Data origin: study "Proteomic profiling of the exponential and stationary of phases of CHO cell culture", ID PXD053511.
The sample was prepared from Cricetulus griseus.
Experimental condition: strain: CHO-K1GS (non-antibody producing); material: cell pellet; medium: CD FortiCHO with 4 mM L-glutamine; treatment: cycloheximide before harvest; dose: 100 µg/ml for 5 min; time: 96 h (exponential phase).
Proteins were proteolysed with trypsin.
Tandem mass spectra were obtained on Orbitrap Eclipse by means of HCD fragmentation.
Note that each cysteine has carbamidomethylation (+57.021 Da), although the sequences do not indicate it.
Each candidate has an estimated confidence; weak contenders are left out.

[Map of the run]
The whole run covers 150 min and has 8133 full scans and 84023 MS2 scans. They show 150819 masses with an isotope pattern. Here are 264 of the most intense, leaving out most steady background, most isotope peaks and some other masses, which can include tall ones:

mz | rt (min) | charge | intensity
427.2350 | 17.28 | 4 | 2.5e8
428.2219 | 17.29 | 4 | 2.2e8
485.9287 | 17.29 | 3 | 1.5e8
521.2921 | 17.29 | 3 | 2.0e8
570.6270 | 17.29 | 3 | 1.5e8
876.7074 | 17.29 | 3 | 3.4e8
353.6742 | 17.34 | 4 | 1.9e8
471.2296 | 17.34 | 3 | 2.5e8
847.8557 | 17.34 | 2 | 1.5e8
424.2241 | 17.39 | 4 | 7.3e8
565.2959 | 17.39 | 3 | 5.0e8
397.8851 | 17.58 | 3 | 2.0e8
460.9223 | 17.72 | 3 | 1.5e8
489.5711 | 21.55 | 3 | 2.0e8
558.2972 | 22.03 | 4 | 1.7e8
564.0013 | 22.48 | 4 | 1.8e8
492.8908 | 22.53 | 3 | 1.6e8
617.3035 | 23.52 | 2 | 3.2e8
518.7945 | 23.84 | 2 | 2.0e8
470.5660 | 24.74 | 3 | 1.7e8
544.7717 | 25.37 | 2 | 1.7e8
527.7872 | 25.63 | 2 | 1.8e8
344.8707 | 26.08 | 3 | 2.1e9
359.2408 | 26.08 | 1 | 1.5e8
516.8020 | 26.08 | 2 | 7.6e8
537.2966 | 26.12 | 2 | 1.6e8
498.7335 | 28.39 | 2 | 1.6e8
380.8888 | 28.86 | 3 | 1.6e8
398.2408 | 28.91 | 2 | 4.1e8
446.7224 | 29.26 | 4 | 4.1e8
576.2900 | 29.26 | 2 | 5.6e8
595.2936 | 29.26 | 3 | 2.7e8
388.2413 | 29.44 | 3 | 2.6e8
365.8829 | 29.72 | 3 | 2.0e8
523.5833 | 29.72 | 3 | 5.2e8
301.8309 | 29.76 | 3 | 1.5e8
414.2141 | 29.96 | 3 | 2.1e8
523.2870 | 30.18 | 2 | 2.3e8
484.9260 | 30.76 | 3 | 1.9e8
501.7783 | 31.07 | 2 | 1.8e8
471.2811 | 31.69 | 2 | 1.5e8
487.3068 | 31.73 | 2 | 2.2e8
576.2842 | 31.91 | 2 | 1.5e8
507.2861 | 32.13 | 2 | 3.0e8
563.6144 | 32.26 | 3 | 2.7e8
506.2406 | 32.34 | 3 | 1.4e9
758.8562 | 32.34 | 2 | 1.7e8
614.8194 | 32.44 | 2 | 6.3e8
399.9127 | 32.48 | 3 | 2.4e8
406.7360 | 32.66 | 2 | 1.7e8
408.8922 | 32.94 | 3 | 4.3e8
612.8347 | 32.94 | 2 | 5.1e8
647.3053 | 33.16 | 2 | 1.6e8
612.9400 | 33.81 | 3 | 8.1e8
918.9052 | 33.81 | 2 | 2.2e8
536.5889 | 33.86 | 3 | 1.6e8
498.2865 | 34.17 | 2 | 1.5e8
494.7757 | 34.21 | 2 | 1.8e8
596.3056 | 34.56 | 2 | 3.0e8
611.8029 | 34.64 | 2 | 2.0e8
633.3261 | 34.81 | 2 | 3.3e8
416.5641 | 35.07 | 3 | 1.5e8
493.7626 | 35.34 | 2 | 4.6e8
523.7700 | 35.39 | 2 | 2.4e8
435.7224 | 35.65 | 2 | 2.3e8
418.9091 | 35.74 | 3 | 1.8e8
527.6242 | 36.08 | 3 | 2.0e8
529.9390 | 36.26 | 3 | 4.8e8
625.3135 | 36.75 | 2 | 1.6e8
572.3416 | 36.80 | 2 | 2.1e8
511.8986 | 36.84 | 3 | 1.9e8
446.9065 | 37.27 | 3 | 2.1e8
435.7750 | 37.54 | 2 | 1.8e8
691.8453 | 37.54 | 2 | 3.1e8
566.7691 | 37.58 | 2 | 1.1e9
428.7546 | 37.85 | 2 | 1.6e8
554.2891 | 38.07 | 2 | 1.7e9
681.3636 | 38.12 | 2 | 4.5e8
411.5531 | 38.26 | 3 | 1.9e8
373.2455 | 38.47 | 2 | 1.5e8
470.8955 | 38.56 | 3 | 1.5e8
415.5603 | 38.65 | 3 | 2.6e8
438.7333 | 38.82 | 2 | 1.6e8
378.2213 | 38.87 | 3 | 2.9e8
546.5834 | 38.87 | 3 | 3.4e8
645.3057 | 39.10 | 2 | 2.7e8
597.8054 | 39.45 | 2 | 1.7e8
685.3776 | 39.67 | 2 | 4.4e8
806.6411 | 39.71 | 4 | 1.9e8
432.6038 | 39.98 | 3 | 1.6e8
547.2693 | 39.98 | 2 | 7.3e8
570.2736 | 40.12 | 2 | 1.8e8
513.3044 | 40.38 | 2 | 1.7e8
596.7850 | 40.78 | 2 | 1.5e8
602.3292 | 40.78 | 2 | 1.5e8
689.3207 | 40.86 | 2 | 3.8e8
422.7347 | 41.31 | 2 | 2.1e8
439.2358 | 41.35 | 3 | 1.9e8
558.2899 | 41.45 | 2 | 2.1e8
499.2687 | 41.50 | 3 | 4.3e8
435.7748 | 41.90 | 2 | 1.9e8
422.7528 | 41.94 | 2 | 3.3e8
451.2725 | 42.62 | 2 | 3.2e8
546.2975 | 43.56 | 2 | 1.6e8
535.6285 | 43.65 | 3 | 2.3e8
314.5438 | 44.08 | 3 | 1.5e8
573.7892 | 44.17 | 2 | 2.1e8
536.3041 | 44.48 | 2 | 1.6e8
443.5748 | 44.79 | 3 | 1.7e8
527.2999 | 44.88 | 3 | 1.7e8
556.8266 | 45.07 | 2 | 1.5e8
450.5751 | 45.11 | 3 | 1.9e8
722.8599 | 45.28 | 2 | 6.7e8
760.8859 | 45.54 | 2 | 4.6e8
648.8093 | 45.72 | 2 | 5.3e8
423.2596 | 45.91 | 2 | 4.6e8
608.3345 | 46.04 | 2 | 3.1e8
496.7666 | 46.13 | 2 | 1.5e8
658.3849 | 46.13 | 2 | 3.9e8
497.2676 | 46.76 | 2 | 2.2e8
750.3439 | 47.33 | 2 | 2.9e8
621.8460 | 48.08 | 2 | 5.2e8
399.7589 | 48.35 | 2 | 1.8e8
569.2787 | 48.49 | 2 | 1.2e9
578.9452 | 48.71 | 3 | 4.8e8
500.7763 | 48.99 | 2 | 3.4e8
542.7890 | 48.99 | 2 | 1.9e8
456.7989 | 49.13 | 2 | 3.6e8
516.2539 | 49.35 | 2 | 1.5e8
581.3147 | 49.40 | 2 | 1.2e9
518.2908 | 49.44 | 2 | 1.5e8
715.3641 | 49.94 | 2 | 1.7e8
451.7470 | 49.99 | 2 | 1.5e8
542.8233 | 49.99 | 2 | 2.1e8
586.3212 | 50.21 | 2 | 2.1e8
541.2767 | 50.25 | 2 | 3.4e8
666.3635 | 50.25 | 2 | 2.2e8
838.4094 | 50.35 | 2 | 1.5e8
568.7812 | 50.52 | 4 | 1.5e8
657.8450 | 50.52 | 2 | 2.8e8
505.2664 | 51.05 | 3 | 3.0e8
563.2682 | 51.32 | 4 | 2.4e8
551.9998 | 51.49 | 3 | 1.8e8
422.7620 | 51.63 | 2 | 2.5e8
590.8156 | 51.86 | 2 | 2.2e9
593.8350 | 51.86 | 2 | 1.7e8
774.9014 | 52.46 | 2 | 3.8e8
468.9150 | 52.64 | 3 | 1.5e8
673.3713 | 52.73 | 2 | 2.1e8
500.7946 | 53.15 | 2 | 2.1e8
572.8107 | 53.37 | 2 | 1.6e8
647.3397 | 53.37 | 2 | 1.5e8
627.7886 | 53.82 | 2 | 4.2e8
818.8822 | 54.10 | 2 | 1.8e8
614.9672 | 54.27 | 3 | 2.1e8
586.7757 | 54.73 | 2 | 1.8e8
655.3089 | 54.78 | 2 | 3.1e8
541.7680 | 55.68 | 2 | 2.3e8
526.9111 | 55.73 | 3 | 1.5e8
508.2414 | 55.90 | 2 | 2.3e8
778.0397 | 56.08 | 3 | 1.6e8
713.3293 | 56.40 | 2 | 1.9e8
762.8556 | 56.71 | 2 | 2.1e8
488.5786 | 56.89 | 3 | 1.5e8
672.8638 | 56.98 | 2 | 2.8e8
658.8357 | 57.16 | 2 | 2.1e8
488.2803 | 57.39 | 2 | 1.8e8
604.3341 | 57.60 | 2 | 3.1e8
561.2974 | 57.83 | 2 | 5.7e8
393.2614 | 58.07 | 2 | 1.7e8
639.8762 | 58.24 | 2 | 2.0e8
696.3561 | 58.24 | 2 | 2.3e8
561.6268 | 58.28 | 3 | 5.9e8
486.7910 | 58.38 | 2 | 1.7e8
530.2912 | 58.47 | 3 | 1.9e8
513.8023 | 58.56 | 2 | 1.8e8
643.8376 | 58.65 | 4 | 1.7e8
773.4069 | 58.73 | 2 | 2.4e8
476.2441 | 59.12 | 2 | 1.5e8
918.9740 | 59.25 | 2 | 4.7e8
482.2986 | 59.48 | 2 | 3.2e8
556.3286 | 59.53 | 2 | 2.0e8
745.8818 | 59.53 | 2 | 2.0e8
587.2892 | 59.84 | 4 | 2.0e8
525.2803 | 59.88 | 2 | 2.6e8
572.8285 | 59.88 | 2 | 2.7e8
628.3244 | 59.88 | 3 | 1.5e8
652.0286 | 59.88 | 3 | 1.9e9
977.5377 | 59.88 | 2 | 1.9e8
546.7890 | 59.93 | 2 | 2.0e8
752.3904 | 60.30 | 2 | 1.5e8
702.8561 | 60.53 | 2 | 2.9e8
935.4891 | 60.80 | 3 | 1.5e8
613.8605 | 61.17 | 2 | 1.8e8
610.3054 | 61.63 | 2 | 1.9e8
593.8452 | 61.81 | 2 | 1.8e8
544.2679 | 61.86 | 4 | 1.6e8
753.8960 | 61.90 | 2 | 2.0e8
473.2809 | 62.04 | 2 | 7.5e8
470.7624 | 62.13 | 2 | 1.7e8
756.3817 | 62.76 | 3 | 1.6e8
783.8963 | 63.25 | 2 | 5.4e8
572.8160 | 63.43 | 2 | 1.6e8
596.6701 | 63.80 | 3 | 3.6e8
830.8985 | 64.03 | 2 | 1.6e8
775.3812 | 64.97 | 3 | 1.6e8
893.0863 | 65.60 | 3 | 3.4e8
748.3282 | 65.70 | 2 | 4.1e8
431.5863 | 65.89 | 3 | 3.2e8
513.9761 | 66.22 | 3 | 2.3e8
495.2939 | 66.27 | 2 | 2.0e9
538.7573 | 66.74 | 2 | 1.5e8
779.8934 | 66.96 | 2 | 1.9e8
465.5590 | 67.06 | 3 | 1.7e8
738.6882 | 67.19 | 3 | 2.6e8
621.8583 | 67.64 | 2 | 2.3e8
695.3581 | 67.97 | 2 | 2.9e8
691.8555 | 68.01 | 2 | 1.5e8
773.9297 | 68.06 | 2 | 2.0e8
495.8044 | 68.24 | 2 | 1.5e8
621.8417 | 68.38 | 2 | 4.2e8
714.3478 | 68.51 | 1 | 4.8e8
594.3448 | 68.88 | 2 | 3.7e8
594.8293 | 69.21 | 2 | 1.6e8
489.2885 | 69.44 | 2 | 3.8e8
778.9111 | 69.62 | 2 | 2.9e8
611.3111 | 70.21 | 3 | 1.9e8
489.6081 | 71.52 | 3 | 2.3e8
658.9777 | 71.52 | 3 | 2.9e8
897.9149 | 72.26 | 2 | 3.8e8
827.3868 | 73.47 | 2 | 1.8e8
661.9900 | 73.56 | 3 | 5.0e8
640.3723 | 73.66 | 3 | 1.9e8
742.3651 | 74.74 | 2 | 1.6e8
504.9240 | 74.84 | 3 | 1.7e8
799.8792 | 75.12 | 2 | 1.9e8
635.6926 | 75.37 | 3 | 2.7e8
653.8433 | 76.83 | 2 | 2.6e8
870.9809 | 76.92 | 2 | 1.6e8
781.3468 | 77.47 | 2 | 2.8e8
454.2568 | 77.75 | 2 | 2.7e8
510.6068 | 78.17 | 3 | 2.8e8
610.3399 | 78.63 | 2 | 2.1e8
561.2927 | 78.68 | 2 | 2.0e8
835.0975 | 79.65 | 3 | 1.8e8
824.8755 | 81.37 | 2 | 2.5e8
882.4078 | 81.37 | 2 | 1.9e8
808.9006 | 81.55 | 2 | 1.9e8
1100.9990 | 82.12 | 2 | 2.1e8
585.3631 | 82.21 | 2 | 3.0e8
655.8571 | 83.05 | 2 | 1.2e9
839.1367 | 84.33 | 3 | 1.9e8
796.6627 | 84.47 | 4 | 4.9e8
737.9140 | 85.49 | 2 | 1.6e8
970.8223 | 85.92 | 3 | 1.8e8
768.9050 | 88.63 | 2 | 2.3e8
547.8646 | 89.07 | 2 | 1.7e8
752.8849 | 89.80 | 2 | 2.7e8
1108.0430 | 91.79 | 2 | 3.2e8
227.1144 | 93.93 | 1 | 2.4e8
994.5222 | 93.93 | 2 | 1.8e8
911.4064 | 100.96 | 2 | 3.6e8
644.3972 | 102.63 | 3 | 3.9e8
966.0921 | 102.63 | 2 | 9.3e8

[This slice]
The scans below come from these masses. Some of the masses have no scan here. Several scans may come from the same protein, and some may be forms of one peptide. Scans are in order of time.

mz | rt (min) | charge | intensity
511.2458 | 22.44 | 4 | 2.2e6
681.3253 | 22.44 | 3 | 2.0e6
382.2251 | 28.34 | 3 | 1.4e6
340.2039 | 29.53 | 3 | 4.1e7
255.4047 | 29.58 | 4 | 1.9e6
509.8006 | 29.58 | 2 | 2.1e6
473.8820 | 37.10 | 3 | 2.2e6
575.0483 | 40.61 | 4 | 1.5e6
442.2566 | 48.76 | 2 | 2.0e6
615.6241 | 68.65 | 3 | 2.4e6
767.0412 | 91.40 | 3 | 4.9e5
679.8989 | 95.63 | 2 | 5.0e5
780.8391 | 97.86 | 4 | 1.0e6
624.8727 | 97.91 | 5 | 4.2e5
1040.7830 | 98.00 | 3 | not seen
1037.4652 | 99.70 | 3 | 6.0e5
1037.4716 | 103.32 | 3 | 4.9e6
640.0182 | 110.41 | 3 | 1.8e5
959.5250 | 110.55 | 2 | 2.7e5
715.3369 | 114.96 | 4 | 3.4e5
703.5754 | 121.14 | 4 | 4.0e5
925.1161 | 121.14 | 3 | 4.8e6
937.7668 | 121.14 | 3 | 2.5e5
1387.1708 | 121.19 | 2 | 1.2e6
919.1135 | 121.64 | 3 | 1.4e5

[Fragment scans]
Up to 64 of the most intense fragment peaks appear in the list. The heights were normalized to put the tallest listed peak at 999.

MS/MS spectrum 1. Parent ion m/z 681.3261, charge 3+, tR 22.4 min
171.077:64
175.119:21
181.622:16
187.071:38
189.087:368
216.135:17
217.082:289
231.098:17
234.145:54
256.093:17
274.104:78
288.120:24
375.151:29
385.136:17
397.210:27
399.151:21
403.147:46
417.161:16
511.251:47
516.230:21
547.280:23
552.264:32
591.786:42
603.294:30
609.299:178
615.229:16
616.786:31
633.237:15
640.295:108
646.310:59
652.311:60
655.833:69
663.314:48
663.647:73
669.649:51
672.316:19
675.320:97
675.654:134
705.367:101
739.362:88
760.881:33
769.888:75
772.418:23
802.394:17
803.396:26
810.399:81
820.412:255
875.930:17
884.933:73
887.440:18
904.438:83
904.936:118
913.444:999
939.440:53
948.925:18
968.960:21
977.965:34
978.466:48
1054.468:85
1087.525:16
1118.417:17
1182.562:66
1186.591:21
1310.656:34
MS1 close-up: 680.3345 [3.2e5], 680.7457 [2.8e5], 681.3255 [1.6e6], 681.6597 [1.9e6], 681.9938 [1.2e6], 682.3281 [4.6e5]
Leading candidate: SEGETEVKKDEAVENYSK
Estimated probability: 99%
Source protein: Spermatid perinuclear RNA-binding protein (Strbp, G3HLH5)
Peak identities: 187.071 -> internal-EG, 189.087 -> a2, 216.135 -> y2-18, 217.082 -> b2, 231.098 -> internal-ET, 234.145 -> y2, 256.093 -> b3-18, 274.104 -> b3, 288.120 -> internal-GET, 375.151 -> a4, 385.136 -> b4-18, 397.210 -> y3, 403.147 -> b4, 417.161 -> internal-EGET, 511.251 -> y4, 552.264 -> b10^2, 591.786 -> y10^2, 609.299 -> y16^3, 615.229 -> b6-18, 616.786 -> b11^2, 633.237 -> b6, 640.295 -> y5, 652.311 -> y17^3, 655.833 -> y11^2, 675.320 -> p-18^3, 675.654 -> p-17^3, 705.367 -> y12^2, 739.362 -> y6, 760.881 -> y13-18^2, 769.888 -> y13^2, 810.399 -> y7, 820.412 -> y14^2, 875.930 -> y15-18^2, 884.933 -> y15^2, 904.438 -> y16-18^2, 904.936 -> y16-17^2, 913.444 -> y16^2, 939.440 -> y8, 968.960 -> y17-18^2, 977.965 -> y17^2, 978.466 -> y17^2+i, 1054.468 -> y9, 1182.562 -> y10, 1310.656 -> y11

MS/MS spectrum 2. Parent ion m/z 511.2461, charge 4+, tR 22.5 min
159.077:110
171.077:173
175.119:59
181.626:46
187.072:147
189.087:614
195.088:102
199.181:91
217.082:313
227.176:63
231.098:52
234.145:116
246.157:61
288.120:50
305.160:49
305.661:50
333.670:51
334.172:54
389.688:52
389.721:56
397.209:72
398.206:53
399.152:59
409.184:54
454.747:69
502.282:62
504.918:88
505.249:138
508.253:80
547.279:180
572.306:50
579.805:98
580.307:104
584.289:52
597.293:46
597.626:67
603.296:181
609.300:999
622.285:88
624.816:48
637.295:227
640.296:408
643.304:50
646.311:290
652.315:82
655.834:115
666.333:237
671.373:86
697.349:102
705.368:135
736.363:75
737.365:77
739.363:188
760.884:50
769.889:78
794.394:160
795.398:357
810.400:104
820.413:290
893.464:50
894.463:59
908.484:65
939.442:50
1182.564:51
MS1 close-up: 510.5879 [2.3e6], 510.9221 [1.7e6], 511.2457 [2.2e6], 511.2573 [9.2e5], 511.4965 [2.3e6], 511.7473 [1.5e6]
The same neutral mass as scan 1, at another charge and at about the same time. The peaks in common include that scan's y7, y8, y10, y11^2, y12^2, y13^2, y14^2 and y16^3.
Leading candidate: SEGETEVKKDEAVENYSK
Estimated probability: 99%
Source protein: Spermatid perinuclear RNA-binding protein (Strbp, G3HLH5)
Peak identities: 159.077 -> internal-EG-28, 187.072 -> internal-EG, 189.087 -> a2, 217.082 -> b2, 231.098 -> internal-ET, 234.145 -> y2, 288.120 -> internal-GET, 397.209 -> y3, 547.279 -> y14^3, 609.300 -> y16^3, 622.285 -> y5-18, 640.296 -> y5, 643.304 -> b12-18^2, 655.834 -> y11^2, 705.368 -> y12^2, 739.363 -> y6, 760.884 -> y13-18^2, 769.889 -> y13^2, 810.400 -> y7, 820.413 -> y14^2, 939.442 -> y8, 1182.564 -> y10

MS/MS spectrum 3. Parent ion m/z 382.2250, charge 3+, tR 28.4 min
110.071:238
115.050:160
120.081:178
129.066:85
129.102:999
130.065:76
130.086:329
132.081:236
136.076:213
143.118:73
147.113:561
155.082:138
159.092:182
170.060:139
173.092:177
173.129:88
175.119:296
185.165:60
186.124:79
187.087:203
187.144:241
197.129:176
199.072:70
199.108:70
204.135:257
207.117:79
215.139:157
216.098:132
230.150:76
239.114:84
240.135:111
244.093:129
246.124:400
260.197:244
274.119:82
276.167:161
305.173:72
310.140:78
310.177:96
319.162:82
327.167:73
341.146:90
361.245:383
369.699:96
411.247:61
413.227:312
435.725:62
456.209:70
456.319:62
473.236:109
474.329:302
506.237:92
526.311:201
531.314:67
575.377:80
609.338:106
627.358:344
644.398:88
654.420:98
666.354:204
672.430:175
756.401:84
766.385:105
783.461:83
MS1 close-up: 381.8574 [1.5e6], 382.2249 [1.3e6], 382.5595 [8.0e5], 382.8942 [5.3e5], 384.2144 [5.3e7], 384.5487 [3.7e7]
Leading candidate: NTKEPTLTLK
Estimated probability: 99%
Source protein: Spermatid perinuclear RNA-binding protein (Strbp, G3HLH5)
Peak identities: 129.102 -> y1-18, 130.086 -> y1-17, 147.113 -> y1, 199.072 -> b2-17, 216.098 -> b2, 260.197 -> y2, 327.167 -> b3-17, 361.245 -> y3, 456.209 -> b4-17, 456.319 -> y4-18, 473.236 -> b4, 474.329 -> y4, 575.377 -> y5, 654.420 -> y6-18, 672.430 -> y6, 783.461 -> y7-18
Likely also present: SWNETLHTR, 3+, precursor 381.86. Ions: 175.119 -> y1, 274.119 -> b2, 276.167 -> y2, 413.227 -> y3, 526.311 -> y4, 627.358 -> y5, 756.401 -> y6

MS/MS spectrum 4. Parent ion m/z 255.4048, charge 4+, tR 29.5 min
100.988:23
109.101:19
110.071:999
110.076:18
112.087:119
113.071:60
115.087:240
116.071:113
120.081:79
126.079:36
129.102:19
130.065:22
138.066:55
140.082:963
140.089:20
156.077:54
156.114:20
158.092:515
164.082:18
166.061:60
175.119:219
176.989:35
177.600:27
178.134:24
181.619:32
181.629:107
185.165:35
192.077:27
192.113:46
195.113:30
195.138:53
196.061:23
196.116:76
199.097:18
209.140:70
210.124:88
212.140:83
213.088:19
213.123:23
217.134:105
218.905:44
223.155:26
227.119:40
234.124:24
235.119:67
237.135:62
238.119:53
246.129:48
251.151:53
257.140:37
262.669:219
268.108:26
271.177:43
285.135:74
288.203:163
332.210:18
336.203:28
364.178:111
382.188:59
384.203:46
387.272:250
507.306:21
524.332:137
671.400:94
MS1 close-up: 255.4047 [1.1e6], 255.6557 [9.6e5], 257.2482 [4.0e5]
Leading candidate: LHPFHVIR
Estimated probability: 99%
Source protein: Ribosomal protein L10 (LOC100768740, A0A8C2LMI8)
Peak identities: 110.071 -> immonium H, 112.087 -> immonium R-17, 120.081 -> immonium F, 126.079 -> b2^2, 158.092 -> y1-17, 175.119 -> y1, 209.140 -> internal-HV-28, 223.155 -> a2, 235.119 -> internal-HP, 237.135 -> internal-HV, 251.151 -> b2, 257.140 -> internal-FH-28, 262.669 -> y4^2, 271.177 -> y2-17, 285.135 -> internal-FH, 288.203 -> y2, 336.203 -> y5^2, 382.188 -> internal-HPF, 384.203 -> internal-FHV, 387.272 -> y3, 507.306 -> y4-17, 524.332 -> y4, 671.400 -> y5

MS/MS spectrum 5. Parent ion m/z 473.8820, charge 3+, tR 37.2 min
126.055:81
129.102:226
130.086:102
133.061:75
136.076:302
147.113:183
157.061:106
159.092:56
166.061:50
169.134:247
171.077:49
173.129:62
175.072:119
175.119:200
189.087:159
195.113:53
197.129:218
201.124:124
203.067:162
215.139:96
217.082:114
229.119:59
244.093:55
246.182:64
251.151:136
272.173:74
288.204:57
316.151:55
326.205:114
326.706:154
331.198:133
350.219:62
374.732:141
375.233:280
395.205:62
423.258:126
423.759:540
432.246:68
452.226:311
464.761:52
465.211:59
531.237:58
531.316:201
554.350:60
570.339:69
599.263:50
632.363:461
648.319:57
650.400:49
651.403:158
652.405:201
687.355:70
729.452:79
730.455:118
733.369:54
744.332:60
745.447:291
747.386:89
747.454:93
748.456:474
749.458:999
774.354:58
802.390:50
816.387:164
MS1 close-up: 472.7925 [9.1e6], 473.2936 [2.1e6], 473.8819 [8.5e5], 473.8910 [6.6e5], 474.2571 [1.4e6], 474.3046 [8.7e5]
Leading candidate: DQGPTFDYSHPR
Estimated probability: 65%
Source protein: Beta-1,4-galactosyltransferase 3 (B4GALT3, Q80WN8), if the peptide is right
Peak identities: 136.076 -> immonium Y, 175.119 -> y1, 244.093 -> b2, 272.173 -> y2, 774.354 -> y6

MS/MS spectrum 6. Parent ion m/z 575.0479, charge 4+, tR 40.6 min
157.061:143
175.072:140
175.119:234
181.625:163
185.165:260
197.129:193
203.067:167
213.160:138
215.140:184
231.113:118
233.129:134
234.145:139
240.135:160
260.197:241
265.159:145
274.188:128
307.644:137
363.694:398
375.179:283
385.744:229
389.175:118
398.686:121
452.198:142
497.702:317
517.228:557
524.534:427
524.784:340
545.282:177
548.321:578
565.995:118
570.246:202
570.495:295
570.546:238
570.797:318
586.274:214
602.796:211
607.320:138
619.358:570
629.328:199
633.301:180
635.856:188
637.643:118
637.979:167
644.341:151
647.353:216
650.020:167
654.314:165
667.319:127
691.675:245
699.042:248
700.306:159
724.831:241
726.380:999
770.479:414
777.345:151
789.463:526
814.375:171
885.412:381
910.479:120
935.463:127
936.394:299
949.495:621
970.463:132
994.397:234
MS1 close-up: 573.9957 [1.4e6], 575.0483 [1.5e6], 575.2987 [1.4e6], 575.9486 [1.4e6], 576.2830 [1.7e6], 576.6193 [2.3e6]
Leading candidate: SDFKEYEKEQDKPSNLVLK
Estimated probability: 90%
Source protein: Peptidyl-prolyl cis-trans isomerase (Ppil4, G3H3S9)
Peak identities: 175.072 -> a2, 203.067 -> b2, 260.197 -> y2, 385.744 -> y7^2, 524.534 -> y17^4, 524.784 -> y17^4+i, 570.246 -> b9-17^2, 570.546 -> p-18^4, 570.797 -> p-17^4, 607.320 -> y15^3, 635.856 -> y11^2, 650.020 -> y16^3, 699.042 -> y17^3, 700.306 -> b11^2, 770.479 -> y7, 910.479 -> y15^2
Likely also present: HHNQPYCGIAPYIR, 3+, precursor 575.95. Ions: 175.119 -> y1, 517.228 -> b4, 548.321 -> y4, 619.358 -> y5, 777.345 -> b6, 789.463 -> y7, 949.495 -> y8, 994.397 -> b8

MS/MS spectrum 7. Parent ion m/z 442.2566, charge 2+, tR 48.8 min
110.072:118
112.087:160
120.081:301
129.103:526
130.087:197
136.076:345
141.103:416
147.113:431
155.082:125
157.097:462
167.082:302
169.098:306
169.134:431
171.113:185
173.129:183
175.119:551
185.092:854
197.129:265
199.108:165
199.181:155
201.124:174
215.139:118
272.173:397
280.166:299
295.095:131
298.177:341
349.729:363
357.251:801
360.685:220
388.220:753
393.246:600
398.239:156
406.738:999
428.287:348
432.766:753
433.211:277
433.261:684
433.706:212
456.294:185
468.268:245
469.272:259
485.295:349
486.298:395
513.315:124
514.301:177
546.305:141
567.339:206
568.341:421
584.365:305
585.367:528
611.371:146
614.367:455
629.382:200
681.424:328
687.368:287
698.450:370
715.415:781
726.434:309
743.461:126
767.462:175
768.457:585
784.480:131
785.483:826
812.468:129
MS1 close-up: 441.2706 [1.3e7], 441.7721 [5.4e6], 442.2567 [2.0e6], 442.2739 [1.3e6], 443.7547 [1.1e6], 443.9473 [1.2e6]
Leading candidate: APTWAPLK
Estimated probability: 99%
Source protein: Spermatid perinuclear RNA-binding protein (Strbp, G3HLH5)
Peak identities: 129.103 -> y1-18, 130.087 -> y1-17, 141.103 -> a2, 147.113 -> y1, 169.098 -> b2, 357.251 -> y3, 406.738 -> y7^2, 428.287 -> y4, 614.367 -> y5, 715.415 -> y6, 812.468 -> y7
Likely also present: PSIVGRPR, 2+, precursor 441.27. Ions: 175.119 -> y1, 185.092 -> b2, 272.173 -> y2, 298.177 -> b3, 485.295 -> y4, 584.365 -> y5, 784.480 -> y7

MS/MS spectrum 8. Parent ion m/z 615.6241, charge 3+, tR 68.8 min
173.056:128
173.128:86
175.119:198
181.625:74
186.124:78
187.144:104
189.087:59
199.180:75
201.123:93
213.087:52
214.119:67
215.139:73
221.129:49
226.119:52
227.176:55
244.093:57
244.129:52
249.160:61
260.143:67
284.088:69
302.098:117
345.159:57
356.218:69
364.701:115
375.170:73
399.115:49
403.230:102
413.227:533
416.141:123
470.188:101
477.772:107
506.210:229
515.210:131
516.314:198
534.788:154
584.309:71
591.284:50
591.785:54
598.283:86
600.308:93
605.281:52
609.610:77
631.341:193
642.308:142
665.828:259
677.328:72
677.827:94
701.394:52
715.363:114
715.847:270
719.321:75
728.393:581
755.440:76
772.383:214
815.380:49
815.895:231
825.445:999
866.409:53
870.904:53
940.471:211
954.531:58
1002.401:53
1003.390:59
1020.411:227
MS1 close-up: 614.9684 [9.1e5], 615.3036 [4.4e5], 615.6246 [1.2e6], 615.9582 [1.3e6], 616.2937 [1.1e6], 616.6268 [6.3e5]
Leading candidate: DGENVMMKDPPDLLDR
Estimated probability: 99%
Source protein: Spermatid perinuclear RNA-binding protein (Strbp, G3HLH5)
Peak identities: 173.056 -> b2, 175.119 -> y1, 186.124 -> internal-NV-28, 199.180 -> internal-LL-28, 213.087 -> internal-DP, 214.119 -> internal-NV, 227.176 -> internal-LL, 244.093 -> internal-EN, 244.129 -> internal-KD, 260.143 -> internal-MK, 284.088 -> b3-18, 302.098 -> b3, 345.159 -> internal-NVM, 364.701 -> y6^2, 375.170 -> internal-MKD, 399.115 -> b4-17, 403.230 -> y3, 413.227 -> y7^2, 416.141 -> b4, 506.210 -> internal-MMKD, 515.210 -> b5, 516.314 -> y4, 534.788 -> y9^2, 600.308 -> y10^2, 631.341 -> y5, 665.828 -> y11^2, 715.363 -> y12^2, 728.393 -> y6, 772.383 -> y13^2, 825.445 -> y7, 940.471 -> y8, 1002.401 -> b9-18, 1003.390 -> b9-17, 1020.411 -> b9

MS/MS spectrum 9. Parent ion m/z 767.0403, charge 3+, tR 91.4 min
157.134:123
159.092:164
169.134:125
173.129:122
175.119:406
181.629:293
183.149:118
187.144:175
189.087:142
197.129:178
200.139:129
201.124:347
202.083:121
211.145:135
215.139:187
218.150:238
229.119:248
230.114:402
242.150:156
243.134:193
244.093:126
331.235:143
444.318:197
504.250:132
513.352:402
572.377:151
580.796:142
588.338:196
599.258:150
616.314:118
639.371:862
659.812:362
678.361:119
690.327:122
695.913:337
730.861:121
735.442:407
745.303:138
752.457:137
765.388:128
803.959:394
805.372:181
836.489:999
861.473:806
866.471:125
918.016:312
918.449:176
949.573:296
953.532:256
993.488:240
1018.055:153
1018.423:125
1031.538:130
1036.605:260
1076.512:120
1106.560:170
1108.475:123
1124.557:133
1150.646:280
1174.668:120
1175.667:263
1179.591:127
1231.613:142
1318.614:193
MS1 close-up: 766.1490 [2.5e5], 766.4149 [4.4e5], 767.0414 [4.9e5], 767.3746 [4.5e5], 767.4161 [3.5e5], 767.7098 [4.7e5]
Leading candidate: TQNSWTQDGMNSLTYQLLAK
Estimated probability: 99%
Source protein: Beta-1,4-galactosyltransferase 3 (B4GALT3, Q80WN8)
Peak identities: 159.092 -> immonium W, 200.139 -> y2-18, 201.124 -> y2-17, 218.150 -> y2, 230.114 -> b2, 331.235 -> y3, 444.318 -> y4, 572.377 -> y5, 599.258 -> b5-18, 735.442 -> y6, 836.489 -> y7, 949.573 -> y8, 1018.423 -> b9, 1036.605 -> y9, 1150.646 -> y10

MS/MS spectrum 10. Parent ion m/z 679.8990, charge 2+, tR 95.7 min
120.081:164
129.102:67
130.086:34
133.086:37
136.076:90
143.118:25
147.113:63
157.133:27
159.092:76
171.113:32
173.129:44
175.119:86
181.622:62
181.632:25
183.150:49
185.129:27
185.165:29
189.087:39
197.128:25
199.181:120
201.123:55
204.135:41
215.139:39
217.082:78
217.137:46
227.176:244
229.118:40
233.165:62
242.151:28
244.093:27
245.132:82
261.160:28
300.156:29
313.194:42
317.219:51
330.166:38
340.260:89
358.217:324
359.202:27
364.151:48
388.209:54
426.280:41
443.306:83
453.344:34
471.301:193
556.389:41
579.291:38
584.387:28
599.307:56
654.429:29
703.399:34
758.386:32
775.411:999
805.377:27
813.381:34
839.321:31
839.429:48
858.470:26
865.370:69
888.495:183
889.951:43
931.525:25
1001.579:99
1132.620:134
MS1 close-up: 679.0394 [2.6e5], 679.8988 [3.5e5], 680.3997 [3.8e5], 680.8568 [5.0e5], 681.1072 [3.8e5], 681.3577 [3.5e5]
Leading candidate: LLMLLPVGYPSR
Estimated probability: 99%
Source protein: Iodotyrosine deiodinase 1 (Iyd, G3GU08)
Peak identities: 136.076 -> immonium Y, 175.119 -> y1, 197.128 -> internal-PV, 199.181 -> a2, 217.137 -> internal-LM-28, 227.176 -> b2, 245.132 -> internal-LM, 358.217 -> b3, 359.202 -> y3, 388.209 -> y7^2, 443.306 -> a4, 471.301 -> b4, 556.389 -> a5, 579.291 -> y5, 584.387 -> b5, 758.386 -> y7-17, 775.411 -> y7, 888.495 -> y8, 1001.579 -> y9, 1132.620 -> y10

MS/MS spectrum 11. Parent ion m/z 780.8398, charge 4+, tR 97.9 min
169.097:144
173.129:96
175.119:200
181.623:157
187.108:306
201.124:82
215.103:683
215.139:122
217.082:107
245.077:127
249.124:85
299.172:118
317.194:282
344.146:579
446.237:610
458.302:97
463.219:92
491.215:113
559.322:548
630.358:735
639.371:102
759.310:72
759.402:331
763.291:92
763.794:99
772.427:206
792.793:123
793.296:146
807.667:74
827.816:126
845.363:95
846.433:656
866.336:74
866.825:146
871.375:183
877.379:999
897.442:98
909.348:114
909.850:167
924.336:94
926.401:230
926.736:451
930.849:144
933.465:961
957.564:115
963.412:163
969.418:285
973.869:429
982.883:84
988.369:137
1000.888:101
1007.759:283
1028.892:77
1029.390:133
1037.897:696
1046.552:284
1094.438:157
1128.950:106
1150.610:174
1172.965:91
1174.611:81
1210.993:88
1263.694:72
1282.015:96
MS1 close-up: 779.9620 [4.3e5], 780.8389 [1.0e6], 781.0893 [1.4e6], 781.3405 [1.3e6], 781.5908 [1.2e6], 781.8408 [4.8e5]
Leading candidate: VDEFPLCGHMVSDEYEQLSSEALEAAR with a calcium ion in place of two protons (+37.947 Da) (unlocalised)
Estimated probability: 90%
Source protein: Ribosomal protein L10 (LOC100768740, A0A8C2LMI8)
Peak identities: 173.129 -> internal-LS-28, 175.119 -> y1, 187.108 -> a2, 201.124 -> internal-LS, 215.103 -> b2, 217.082 -> internal-SE, 245.077 -> internal-DE, 317.194 -> y3, 344.146 -> b3, 446.237 -> y4, 463.219 -> a4, 491.215 -> b4, 559.322 -> y5, 630.358 -> y6, 759.402 -> y7, 763.291 -> b13^2, 763.794 -> b13^2+i, 827.816 -> b14^2, 846.433 -> y8, 877.379 -> y23^3, 909.348 -> b15^2, 909.850 -> b15^2+i, 926.401 -> y24^3, 926.736 -> y24^3+i, 933.465 -> y9, 969.418 -> y25^3, 973.869 -> b16^2, 1007.759 -> y26^3, 1028.892 -> b17-18^2, 1029.390 -> b17-17^2, 1037.897 -> b17^2, 1046.552 -> y10, 1094.438 -> b18^2, 1128.950 -> b19-18^2, 1172.965 -> b20-17^2, 1174.611 -> y11

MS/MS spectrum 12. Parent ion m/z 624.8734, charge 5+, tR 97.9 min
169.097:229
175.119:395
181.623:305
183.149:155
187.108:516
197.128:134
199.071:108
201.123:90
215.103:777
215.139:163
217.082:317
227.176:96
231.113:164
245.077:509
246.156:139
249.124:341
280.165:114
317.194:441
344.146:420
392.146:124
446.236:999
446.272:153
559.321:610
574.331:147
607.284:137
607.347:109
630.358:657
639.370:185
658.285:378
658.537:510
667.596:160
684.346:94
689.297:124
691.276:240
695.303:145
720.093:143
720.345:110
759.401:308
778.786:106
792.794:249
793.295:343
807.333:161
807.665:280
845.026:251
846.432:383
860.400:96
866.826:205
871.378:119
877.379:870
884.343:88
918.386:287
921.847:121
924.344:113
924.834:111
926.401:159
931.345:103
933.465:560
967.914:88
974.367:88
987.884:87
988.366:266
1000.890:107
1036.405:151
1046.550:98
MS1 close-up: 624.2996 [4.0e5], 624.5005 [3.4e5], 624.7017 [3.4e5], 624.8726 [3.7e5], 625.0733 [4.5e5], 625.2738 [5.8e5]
Same neutral mass as scan 11, at another charge and at about the same time. A modification may sit on another residue here, which would move the fragments between the two sites. Recurring here: that scan's y5, y6, y7, y8, y9, y10, y23^3 and y24^3.
Leading candidate: VDEFPLCGHMVSDEYEQLSSEALEAAR and a calcium ion in place of two protons (+37.947 Da), position not fixed by the fragments
Estimated probability: 90%
Source protein: Ribosomal protein L10 (LOC100768740, A0A8C2LMI8)
Peak identities: 175.119 -> y1, 187.108 -> a2, 199.071 -> internal-SE-18, 201.123 -> internal-LS, 215.103 -> b2, 217.082 -> internal-SE, 245.077 -> internal-DE, 246.156 -> y2, 280.165 -> y5^2, 317.194 -> y3, 344.146 -> b3, 392.146 -> internal-DEF, 446.236 -> y4, 559.321 -> y5, 630.358 -> y6, 759.401 -> y7, 807.333 -> y21^3, 807.665 -> y21^3+i, 845.026 -> y22^3, 846.432 -> y8, 877.379 -> y23^3, 926.401 -> y24^3, 933.465 -> y9, 967.914 -> y17^2, 1046.550 -> y10

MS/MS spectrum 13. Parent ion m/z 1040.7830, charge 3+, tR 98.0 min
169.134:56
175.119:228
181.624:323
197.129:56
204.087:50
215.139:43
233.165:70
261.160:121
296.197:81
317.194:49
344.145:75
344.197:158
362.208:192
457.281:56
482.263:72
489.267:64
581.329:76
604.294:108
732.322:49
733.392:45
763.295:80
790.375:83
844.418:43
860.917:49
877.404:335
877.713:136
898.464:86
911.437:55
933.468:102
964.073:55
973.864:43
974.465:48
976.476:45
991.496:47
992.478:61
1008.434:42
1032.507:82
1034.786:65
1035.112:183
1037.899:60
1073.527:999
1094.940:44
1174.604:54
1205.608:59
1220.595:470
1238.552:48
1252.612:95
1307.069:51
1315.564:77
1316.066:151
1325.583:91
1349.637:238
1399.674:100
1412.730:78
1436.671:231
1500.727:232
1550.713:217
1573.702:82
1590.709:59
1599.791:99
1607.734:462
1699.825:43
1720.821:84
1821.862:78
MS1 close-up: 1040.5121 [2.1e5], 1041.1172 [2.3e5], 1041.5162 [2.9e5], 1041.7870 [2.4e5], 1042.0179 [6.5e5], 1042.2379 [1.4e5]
Leading candidate: VDEFPLCGHMVSDEYEQLSSEALEAAR, carrying a calcium ion in place of two protons (+37.947 Da) at an undetermined site
Estimated probability: 40%
Source protein: Ribosomal protein L10 (LOC100768740, A0A8C2LMI8), if the peptide is right
Peak identities: 175.119 -> y1, 317.194 -> y3, 344.145 -> b3, 763.295 -> b13^2, 933.468 -> y9, 973.864 -> b16^2, 1034.786 -> p-18^3, 1035.112 -> p-17^3, 1037.899 -> b17^2, 1174.604 -> y11, 1315.564 -> y23^2, 1316.066 -> y23^2+i

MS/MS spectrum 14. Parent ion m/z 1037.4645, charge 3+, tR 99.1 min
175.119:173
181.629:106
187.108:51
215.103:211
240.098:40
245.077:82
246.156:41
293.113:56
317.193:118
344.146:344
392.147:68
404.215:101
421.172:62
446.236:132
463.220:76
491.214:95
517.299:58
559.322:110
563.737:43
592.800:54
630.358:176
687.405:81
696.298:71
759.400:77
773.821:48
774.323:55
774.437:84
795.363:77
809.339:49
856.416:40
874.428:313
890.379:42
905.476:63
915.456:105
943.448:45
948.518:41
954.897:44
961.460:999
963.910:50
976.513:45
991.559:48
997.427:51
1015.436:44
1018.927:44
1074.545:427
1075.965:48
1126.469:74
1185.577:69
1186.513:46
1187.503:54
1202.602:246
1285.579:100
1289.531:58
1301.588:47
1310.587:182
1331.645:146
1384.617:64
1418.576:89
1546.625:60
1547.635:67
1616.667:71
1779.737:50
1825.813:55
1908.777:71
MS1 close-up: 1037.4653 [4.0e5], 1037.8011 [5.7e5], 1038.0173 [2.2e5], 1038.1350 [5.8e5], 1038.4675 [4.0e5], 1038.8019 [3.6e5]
Compared with scan 11, the neutral mass is about 9.96 Da lighter. Shared peaks include scan 11's b3, b4, y1, y3, y4, y5, y6 and y7.
Leading candidate: VDEFPLCGHMVSDEYEQLSS[Formyl]EALEAAR
Estimated probability: 90%
Source protein: Ribosomal protein L10 (LOC100768740, A0A8C2LMI8)
Peak identities: 175.119 -> y1, 187.108 -> a2, 215.103 -> b2, 245.077 -> internal-DE, 246.156 -> y2, 293.113 -> internal-EY, 317.193 -> y3, 344.146 -> b3, 392.147 -> internal-DEF, 421.172 -> internal-YEQ, 446.236 -> y4, 463.220 -> a4, 491.214 -> b4, 559.322 -> y5, 592.800 -> y11-18^2, 630.358 -> y6, 696.298 -> internal-PLCGHM, 759.400 -> y7, 856.416 -> y8-18, 874.428 -> y8, 890.379 -> b15^2, 943.448 -> y9-18, 954.897 -> b16^2, 961.460 -> y9, 1018.927 -> b17^2, 1074.545 -> y10, 1185.577 -> y11-17, 1186.513 -> b10, 1202.602 -> y11, 1285.579 -> b11, 1301.588 -> y23-18^2, 1310.587 -> y23^2, 1331.645 -> y12, 1616.667 -> b14, 1779.737 -> b15, 1825.813 -> y16, 1908.777 -> b16

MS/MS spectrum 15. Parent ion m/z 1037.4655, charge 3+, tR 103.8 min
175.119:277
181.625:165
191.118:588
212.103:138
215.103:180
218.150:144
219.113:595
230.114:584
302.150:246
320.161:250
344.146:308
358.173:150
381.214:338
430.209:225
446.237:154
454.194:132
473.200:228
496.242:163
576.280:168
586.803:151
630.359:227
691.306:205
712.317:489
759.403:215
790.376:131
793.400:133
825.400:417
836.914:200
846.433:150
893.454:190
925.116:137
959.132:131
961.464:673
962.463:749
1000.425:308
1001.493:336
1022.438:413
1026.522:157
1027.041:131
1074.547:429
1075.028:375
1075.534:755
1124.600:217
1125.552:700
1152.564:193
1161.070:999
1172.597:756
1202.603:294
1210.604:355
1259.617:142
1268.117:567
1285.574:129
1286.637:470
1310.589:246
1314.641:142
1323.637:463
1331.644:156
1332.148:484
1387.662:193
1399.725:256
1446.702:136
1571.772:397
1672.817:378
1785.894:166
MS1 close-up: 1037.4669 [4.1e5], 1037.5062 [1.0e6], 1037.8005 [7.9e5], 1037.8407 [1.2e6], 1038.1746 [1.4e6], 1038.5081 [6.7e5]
Same precursor as scan 14, but 5 min later. A modification may sit on another residue here, which would move the fragments between the two sites. Recurring here: scan 14's y4, y6, y7, y9, y10, y11, y12 and y23^2.
Leading candidate: VDEFPLCGHMVSDEYEQLS[Formyl]SEALEAAR
Estimated probability: 85%
Source protein: Ribosomal protein L10 (LOC100768740, A0A8C2LMI8)
Peak identities: 175.119 -> y1, 215.103 -> b2, 344.146 -> b3, 446.237 -> y4, 473.200 -> b4-18, 630.359 -> y6, 759.403 -> y7, 846.433 -> y8, 961.464 -> y9, 962.463 -> y9+i, 1074.547 -> y10, 1202.603 -> y11, 1285.574 -> b11, 1310.589 -> y23^2, 1331.644 -> y12

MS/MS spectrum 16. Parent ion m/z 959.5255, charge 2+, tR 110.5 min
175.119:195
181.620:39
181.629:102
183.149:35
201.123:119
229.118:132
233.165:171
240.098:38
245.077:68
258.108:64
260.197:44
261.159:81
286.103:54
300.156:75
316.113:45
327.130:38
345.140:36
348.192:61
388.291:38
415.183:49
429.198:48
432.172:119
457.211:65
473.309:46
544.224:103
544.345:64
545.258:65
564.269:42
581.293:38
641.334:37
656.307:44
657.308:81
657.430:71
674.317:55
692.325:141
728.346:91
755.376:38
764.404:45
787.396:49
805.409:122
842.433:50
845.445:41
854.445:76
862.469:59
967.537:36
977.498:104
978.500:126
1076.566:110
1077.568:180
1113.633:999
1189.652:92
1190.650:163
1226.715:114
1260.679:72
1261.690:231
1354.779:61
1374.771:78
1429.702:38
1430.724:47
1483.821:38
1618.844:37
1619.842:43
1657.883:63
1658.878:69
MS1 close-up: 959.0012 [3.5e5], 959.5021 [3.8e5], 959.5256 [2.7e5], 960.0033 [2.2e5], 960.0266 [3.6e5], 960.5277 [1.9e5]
Leading candidate: FISSEQIPMEVIANVIK
Estimated probability: 99%
Source protein: Iodotyrosine deiodinase 1 (Iyd, G3GU08)
Peak identities: 233.165 -> a2, 260.197 -> y2, 261.159 -> b2, 327.130 -> internal-SEQ-18, 345.140 -> internal-SEQ, 348.192 -> b3, 432.172 -> internal-SSEQ, 457.211 -> internal-PMEV, 473.309 -> y4, 544.345 -> y5, 564.269 -> b5, 641.334 -> internal-PMEVIA, 657.430 -> y6, 674.317 -> b6-18, 692.325 -> b6, 787.396 -> b7-18, 805.409 -> b7, 1113.633 -> y10, 1226.715 -> y11, 1354.779 -> y12, 1483.821 -> y13, 1657.883 -> y15, 1658.878 -> y15+i
Likely also present: DLADELALVDVMEDKLK, 2+, precursor 959.00. Ions: 229.118 -> b2, 300.156 -> b3, 388.291 -> y3, 415.183 -> b4, 544.224 -> b5, 657.308 -> b6, 728.346 -> b7, 862.469 -> y7, 977.498 -> y8, 1076.566 -> y9, 1189.652 -> y10, 1260.679 -> y11

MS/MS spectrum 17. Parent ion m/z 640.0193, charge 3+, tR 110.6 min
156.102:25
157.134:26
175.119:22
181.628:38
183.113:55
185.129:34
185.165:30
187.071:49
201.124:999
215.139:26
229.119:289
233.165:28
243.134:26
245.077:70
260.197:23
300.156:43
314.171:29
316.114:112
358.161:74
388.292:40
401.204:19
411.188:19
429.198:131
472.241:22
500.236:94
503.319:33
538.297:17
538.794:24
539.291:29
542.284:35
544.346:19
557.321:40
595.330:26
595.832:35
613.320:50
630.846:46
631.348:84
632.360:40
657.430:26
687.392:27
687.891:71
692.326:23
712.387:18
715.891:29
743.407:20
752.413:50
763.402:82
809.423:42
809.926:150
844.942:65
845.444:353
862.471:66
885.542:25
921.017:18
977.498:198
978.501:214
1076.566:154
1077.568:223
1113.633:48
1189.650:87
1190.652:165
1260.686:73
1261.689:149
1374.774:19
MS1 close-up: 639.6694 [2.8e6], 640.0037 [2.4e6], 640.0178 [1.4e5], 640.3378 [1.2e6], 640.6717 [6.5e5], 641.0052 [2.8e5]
Same neutral mass as scan 16, in a different charge state and at about the same time. Recurring here: scan 16's b6, y2, y5, y6 and y10.
Leading candidate: FISSEQIPMEVIANVIK
Estimated probability: 90%
Source protein: Iodotyrosine deiodinase 1 (Iyd, G3GU08)
Peak identities: 233.165 -> a2, 260.197 -> y2, 544.346 -> y5, 557.321 -> y10^2, 657.430 -> y6, 692.326 -> b6, 885.542 -> y8, 1113.633 -> y10
Likely also present: DLADELALVDVMEDKLK, 3+, precursor 639.67. Ions: 229.119 -> b2, 300.156 -> b3, 388.292 -> y3, 503.319 -> y4, 632.360 -> y5, 763.402 -> y6, 862.471 -> y7, 977.498 -> y8, 1076.566 -> y9, 1189.650 -> y10, 1260.686 -> y11

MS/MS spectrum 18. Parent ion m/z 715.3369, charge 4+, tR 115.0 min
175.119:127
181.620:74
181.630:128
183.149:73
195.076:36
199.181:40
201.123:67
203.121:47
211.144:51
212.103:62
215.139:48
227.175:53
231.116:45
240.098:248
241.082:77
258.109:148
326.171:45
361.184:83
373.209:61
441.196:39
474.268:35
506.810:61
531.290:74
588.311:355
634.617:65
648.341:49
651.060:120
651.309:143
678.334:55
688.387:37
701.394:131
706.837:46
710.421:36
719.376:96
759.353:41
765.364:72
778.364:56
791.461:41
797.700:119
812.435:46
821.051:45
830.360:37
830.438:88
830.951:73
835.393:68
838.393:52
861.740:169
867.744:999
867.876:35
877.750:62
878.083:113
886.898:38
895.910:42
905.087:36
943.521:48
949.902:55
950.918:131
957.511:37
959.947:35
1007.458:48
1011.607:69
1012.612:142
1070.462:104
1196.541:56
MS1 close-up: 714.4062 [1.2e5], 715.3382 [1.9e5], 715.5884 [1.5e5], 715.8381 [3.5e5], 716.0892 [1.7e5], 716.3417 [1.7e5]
Leading candidate: no peptide assigned

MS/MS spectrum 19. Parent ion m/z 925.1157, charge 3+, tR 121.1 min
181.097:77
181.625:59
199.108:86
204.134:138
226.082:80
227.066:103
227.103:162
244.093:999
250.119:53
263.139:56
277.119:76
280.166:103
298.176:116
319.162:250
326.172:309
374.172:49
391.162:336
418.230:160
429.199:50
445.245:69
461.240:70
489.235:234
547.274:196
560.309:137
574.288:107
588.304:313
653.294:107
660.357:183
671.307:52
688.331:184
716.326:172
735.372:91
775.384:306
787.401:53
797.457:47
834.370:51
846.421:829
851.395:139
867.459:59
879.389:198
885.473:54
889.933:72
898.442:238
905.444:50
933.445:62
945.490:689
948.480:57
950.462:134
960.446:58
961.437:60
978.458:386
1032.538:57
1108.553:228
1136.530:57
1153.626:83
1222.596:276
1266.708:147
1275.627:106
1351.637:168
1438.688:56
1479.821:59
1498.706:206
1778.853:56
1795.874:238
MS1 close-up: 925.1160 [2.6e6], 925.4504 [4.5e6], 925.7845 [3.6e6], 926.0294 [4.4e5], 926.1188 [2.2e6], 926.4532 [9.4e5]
Leading candidate: DQFPEVYVPTVFENYVADIEVDGK
Estimated probability: 99%
Source protein: Transforming protein RhoA-like protein (H671_4g12612, A0A061I739)
Peak identities: 181.097 -> internal-PT-18, 199.108 -> internal-PT, 204.134 -> y2, 226.082 -> b2-18, 227.066 -> b2-17, 227.103 -> internal-PE, 244.093 -> b2, 263.139 -> internal-VY, 277.119 -> internal-FE, 280.166 -> internal-VPT-18, 298.176 -> internal-VPT, 319.162 -> y3, 326.172 -> internal-PEV, 374.172 -> internal-FPE, 391.162 -> b3, 418.230 -> y4, 429.199 -> internal-ADIE, 445.245 -> internal-PTVF, 461.240 -> internal-YVPT, 489.235 -> internal-PEVY, 547.274 -> y5, 574.288 -> internal-PTVFE, 588.304 -> internal-PEVYV, 660.357 -> y6, 688.331 -> a6, 716.326 -> b6, 775.384 -> y7, 846.421 -> y8, 851.395 -> a7, 879.389 -> b7, 889.933 -> y16-17^2, 898.442 -> y16^2, 945.490 -> y9, 950.462 -> a8, 960.446 -> b8-18, 961.437 -> b8-17, 978.458 -> b8, 1108.553 -> y10, 1222.596 -> y11, 1275.627 -> b11, 1351.637 -> y12, 1498.706 -> y13, 1778.853 -> y16-17, 1795.874 -> y16
Likely also present: VSALNVLQDLGLFGLYK, 2+, precursor 925.53. Ions: 797.457 -> y7, 1153.626 -> y10, 1266.708 -> y11, 1479.821 -> y13

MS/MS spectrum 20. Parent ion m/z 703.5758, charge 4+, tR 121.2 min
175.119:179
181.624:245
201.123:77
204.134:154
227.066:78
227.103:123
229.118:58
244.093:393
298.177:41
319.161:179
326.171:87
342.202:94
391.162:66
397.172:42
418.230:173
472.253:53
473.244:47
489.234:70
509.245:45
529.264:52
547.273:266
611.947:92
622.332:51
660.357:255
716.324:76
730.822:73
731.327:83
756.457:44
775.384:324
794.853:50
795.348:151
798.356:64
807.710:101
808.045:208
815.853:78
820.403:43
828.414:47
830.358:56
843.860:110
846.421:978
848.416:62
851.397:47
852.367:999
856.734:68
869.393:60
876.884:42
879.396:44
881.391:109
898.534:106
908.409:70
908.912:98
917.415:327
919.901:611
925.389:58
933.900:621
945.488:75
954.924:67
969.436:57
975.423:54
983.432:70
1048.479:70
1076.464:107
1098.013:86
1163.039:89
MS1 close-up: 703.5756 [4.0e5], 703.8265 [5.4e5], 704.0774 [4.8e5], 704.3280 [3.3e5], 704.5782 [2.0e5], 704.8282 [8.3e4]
Relative to scan 19, this peptide measures about 37.95 Da heavier. Recurring here: scan 19's y2, y3, y4, y5, y6, y7, y8 and y9. Shifted by that mass, divided by the ion's charge: scan 19's y16^2 to 917.415.
Leading candidate: DQFPEVYVPTVFENYVADIEVDGK + a calcium ion in place of two protons (+37.947 Da) (site open)
Estimated probability: 90%
Source protein: Transforming protein RhoA-like protein (H671_4g12612, A0A061I739)
Peak identities: 201.123 -> internal-TV, 204.134 -> y2, 227.066 -> b2-17, 227.103 -> internal-PE, 229.118 -> internal-EV, 244.093 -> b2, 298.177 -> internal-VPT, 319.161 -> y3, 326.171 -> internal-PEV, 342.202 -> internal-IEV, 391.162 -> b3, 418.230 -> y4, 473.244 -> y9^2, 489.234 -> internal-PEVY, 529.264 -> y5-18, 547.273 -> y5, 660.357 -> y6, 716.324 -> b6, 775.384 -> y7, 828.414 -> y8-18, 846.421 -> y8, 851.397 -> a7, 879.396 -> b7, 908.409 -> y16-18^2, 908.912 -> y16-18^2+i, 917.415 -> y16^2, 945.488 -> y9, 1048.479 -> y18^2, 1098.013 -> y19^2

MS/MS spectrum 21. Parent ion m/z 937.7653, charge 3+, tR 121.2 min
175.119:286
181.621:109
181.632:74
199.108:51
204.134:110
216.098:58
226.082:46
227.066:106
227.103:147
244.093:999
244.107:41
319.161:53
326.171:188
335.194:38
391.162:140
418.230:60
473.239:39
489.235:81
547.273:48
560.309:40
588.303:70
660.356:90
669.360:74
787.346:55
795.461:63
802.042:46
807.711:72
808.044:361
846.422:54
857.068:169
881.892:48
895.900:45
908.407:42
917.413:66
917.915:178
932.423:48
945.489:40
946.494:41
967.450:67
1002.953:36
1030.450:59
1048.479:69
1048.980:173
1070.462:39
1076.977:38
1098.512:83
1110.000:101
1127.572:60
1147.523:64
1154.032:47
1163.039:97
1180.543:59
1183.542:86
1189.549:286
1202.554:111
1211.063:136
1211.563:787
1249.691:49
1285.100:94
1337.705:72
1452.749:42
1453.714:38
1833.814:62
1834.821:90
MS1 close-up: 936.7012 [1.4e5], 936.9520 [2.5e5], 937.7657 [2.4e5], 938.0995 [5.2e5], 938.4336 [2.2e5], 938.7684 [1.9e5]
Leading candidate: DQFPEVYVPTVFENYVADIEVDGK with a calcium ion in place of two protons (+37.947 Da); the site is not settled
Estimated probability: 40%
Source protein: Transforming protein RhoA-like protein (H671_4g12612, A0A061I739), if the peptide is right
Peak identities: 204.134 -> y2, 216.098 -> a2, 226.082 -> b2-18, 227.066 -> b2-17, 244.093 -> b2, 319.161 -> y3, 326.171 -> internal-PEV, 391.162 -> b3, 418.230 -> y4, 473.239 -> internal-FPEV, 489.235 -> internal-PEVY, 547.273 -> y5, 588.303 -> internal-PEVYV, 660.356 -> y6, 807.711 -> y21^3, 846.422 -> y8, 908.407 -> y16-18^2, 917.413 -> y16^2, 945.489 -> y9, 946.494 -> y9+i, 1048.479 -> y18^2, 1154.032 -> y20-17^2, 1202.554 -> y21-17^2, 1211.063 -> y21^2, 1833.814 -> y16, 1834.821 -> y16+i

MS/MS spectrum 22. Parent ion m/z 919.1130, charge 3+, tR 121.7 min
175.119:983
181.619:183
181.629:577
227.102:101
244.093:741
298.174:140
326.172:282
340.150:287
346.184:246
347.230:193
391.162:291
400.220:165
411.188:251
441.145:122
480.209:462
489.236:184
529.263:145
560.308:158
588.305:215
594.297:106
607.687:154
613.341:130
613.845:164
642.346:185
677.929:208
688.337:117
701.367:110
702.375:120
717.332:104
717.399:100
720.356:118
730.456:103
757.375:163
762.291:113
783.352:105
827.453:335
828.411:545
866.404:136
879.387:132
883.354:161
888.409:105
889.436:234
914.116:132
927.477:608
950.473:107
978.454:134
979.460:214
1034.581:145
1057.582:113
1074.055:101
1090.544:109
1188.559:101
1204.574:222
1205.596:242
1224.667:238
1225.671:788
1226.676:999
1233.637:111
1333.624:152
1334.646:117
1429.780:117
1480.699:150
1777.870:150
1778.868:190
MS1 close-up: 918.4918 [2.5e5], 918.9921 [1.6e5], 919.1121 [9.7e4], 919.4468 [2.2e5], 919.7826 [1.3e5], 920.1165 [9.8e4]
Against scan 19, the neutral mass is about 18.01 Da lighter. The peaks in common include that scan's b2, b3, b7 and b8. Moved by the same mass: that scan's y4 to 400.220, y5 to 529.263, y6 to 642.346, y7 to 757.375, y8 to 828.411.
Leading candidate: DQFPEVYVPTVFENYVADIEVD[Dehydrated]GK
Estimated probability: 85%
Source protein: Transforming protein RhoA-like protein (H671_4g12612, A0A061I739)
Peak identities: 244.093 -> b2, 298.174 -> internal-VPT, 326.172 -> internal-PEV, 391.162 -> b3, 400.220 -> y4, 489.236 -> internal-PEVY, 529.263 -> y5, 588.305 -> internal-PEVYV, 642.346 -> y6, 757.375 -> y7, 828.411 -> y8, 879.387 -> b7, 889.436 -> y16^2, 927.477 -> y9, 978.454 -> b8, 1090.544 -> y10, 1204.574 -> y11, 1333.624 -> y12, 1480.699 -> y13, 1777.870 -> y16, 1778.868 -> y16+i

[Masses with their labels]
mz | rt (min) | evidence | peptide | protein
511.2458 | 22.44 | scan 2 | SEGETEVKKDEAVENYSK | Strbp
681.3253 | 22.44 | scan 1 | SEGETEVKKDEAVENYSK | Strbp
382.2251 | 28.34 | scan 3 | NTKEPTLTLK | Strbp
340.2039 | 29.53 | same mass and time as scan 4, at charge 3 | LHPFHVIR | Ribosomal protein L10 (A0A8C2LMI8)
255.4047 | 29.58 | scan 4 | LHPFHVIR | Ribosomal protein L10 (A0A8C2LMI8)
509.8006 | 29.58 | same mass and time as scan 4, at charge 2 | LHPFHVIR | Ribosomal protein L10 (A0A8C2LMI8)
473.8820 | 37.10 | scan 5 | DQGPTFDYSHPR (uncertain) | B4GALT3, if the peptide is right
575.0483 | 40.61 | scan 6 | SDFKEYEKEQDKPSNLVLK | Ppil4
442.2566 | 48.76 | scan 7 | APTWAPLK | Strbp
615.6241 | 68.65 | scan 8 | DGENVMMKDPPDLLDR | Strbp
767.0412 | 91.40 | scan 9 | TQNSWTQDGMNSLTYQLLAK | B4GALT3
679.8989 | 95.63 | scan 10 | LLMLLPVGYPSR | Iyd
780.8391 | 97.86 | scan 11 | VDEFPLCGHMVSDEYEQLSSEALEAAR plus a calcium ion in place of two protons (+37.947 Da), site not determined | Ribosomal protein L10 (A0A8C2LMI8)
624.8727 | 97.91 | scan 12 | VDEFPLCGHMVSDEYEQLSSEALEAAR with a calcium ion in place of two protons (+37.947 Da) (unlocalised) | Ribosomal protein L10 (A0A8C2LMI8)
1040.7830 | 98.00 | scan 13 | VDEFPLCGHMVSDEYEQLSSEALEAAR and a calcium ion in place of two protons (+37.947 Da), position not fixed by the fragments (only a guess) | Ribosomal protein L10 (A0A8C2LMI8), if the peptide is right
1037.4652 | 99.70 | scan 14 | VDEFPLCGHMVSDEYEQLSS[Formyl]EALEAAR | Ribosomal protein L10 (A0A8C2LMI8)
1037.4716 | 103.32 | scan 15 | VDEFPLCGHMVSDEYEQLS[Formyl]SEALEAAR | Ribosomal protein L10 (A0A8C2LMI8)
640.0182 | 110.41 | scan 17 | FISSEQIPMEVIANVIK | Iyd
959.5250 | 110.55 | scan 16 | FISSEQIPMEVIANVIK | Iyd
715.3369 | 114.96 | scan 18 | unassigned | -
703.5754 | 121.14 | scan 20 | DQFPEVYVPTVFENYVADIEVDGK + a calcium ion in place of two protons (+37.947 Da) (site open) | Transforming protein RhoA-like protein (A0A061I739)
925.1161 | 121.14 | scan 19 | DQFPEVYVPTVFENYVADIEVDGK | Transforming protein RhoA-like protein (A0A061I739)
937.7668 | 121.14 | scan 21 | DQFPEVYVPTVFENYVADIEVDGK and a calcium ion in place of two protons (+37.947 Da), position not fixed by the fragments (only a guess) | Transforming protein RhoA-like protein (A0A061I739), if the peptide is right
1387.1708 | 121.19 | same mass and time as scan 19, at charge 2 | DQFPEVYVPTVFENYVADIEVDGK | Transforming protein RhoA-like protein (A0A061I739)
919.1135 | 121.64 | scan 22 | DQFPEVYVPTVFENYVADIEVD[Dehydrated]GK | Transforming protein RhoA-like protein (A0A061I739)

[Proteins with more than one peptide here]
- Scans 1, 2, 3, 7 and 8: 4 peptides of Spermatid perinuclear RNA-binding protein (Strbp, G3HLH5). These scans cover residues 58-75, 152-161, 177-192 and 232-239 of its 672 residues.
- Scans 4, 11, 12, 14 and 15: 2 peptides of Ribosomal protein L10 (LOC100768740, A0A8C2LMI8). These scans cover residues 43-69 and 91-98 of its 214 residues. Scan 13 may belong here too.
- Scans 10, 16 and 17: 2 peptides of Iodotyrosine deiodinase 1 (Iyd, G3GU08). These scans cover residues 101-117 and 255-266 of its 285 residues.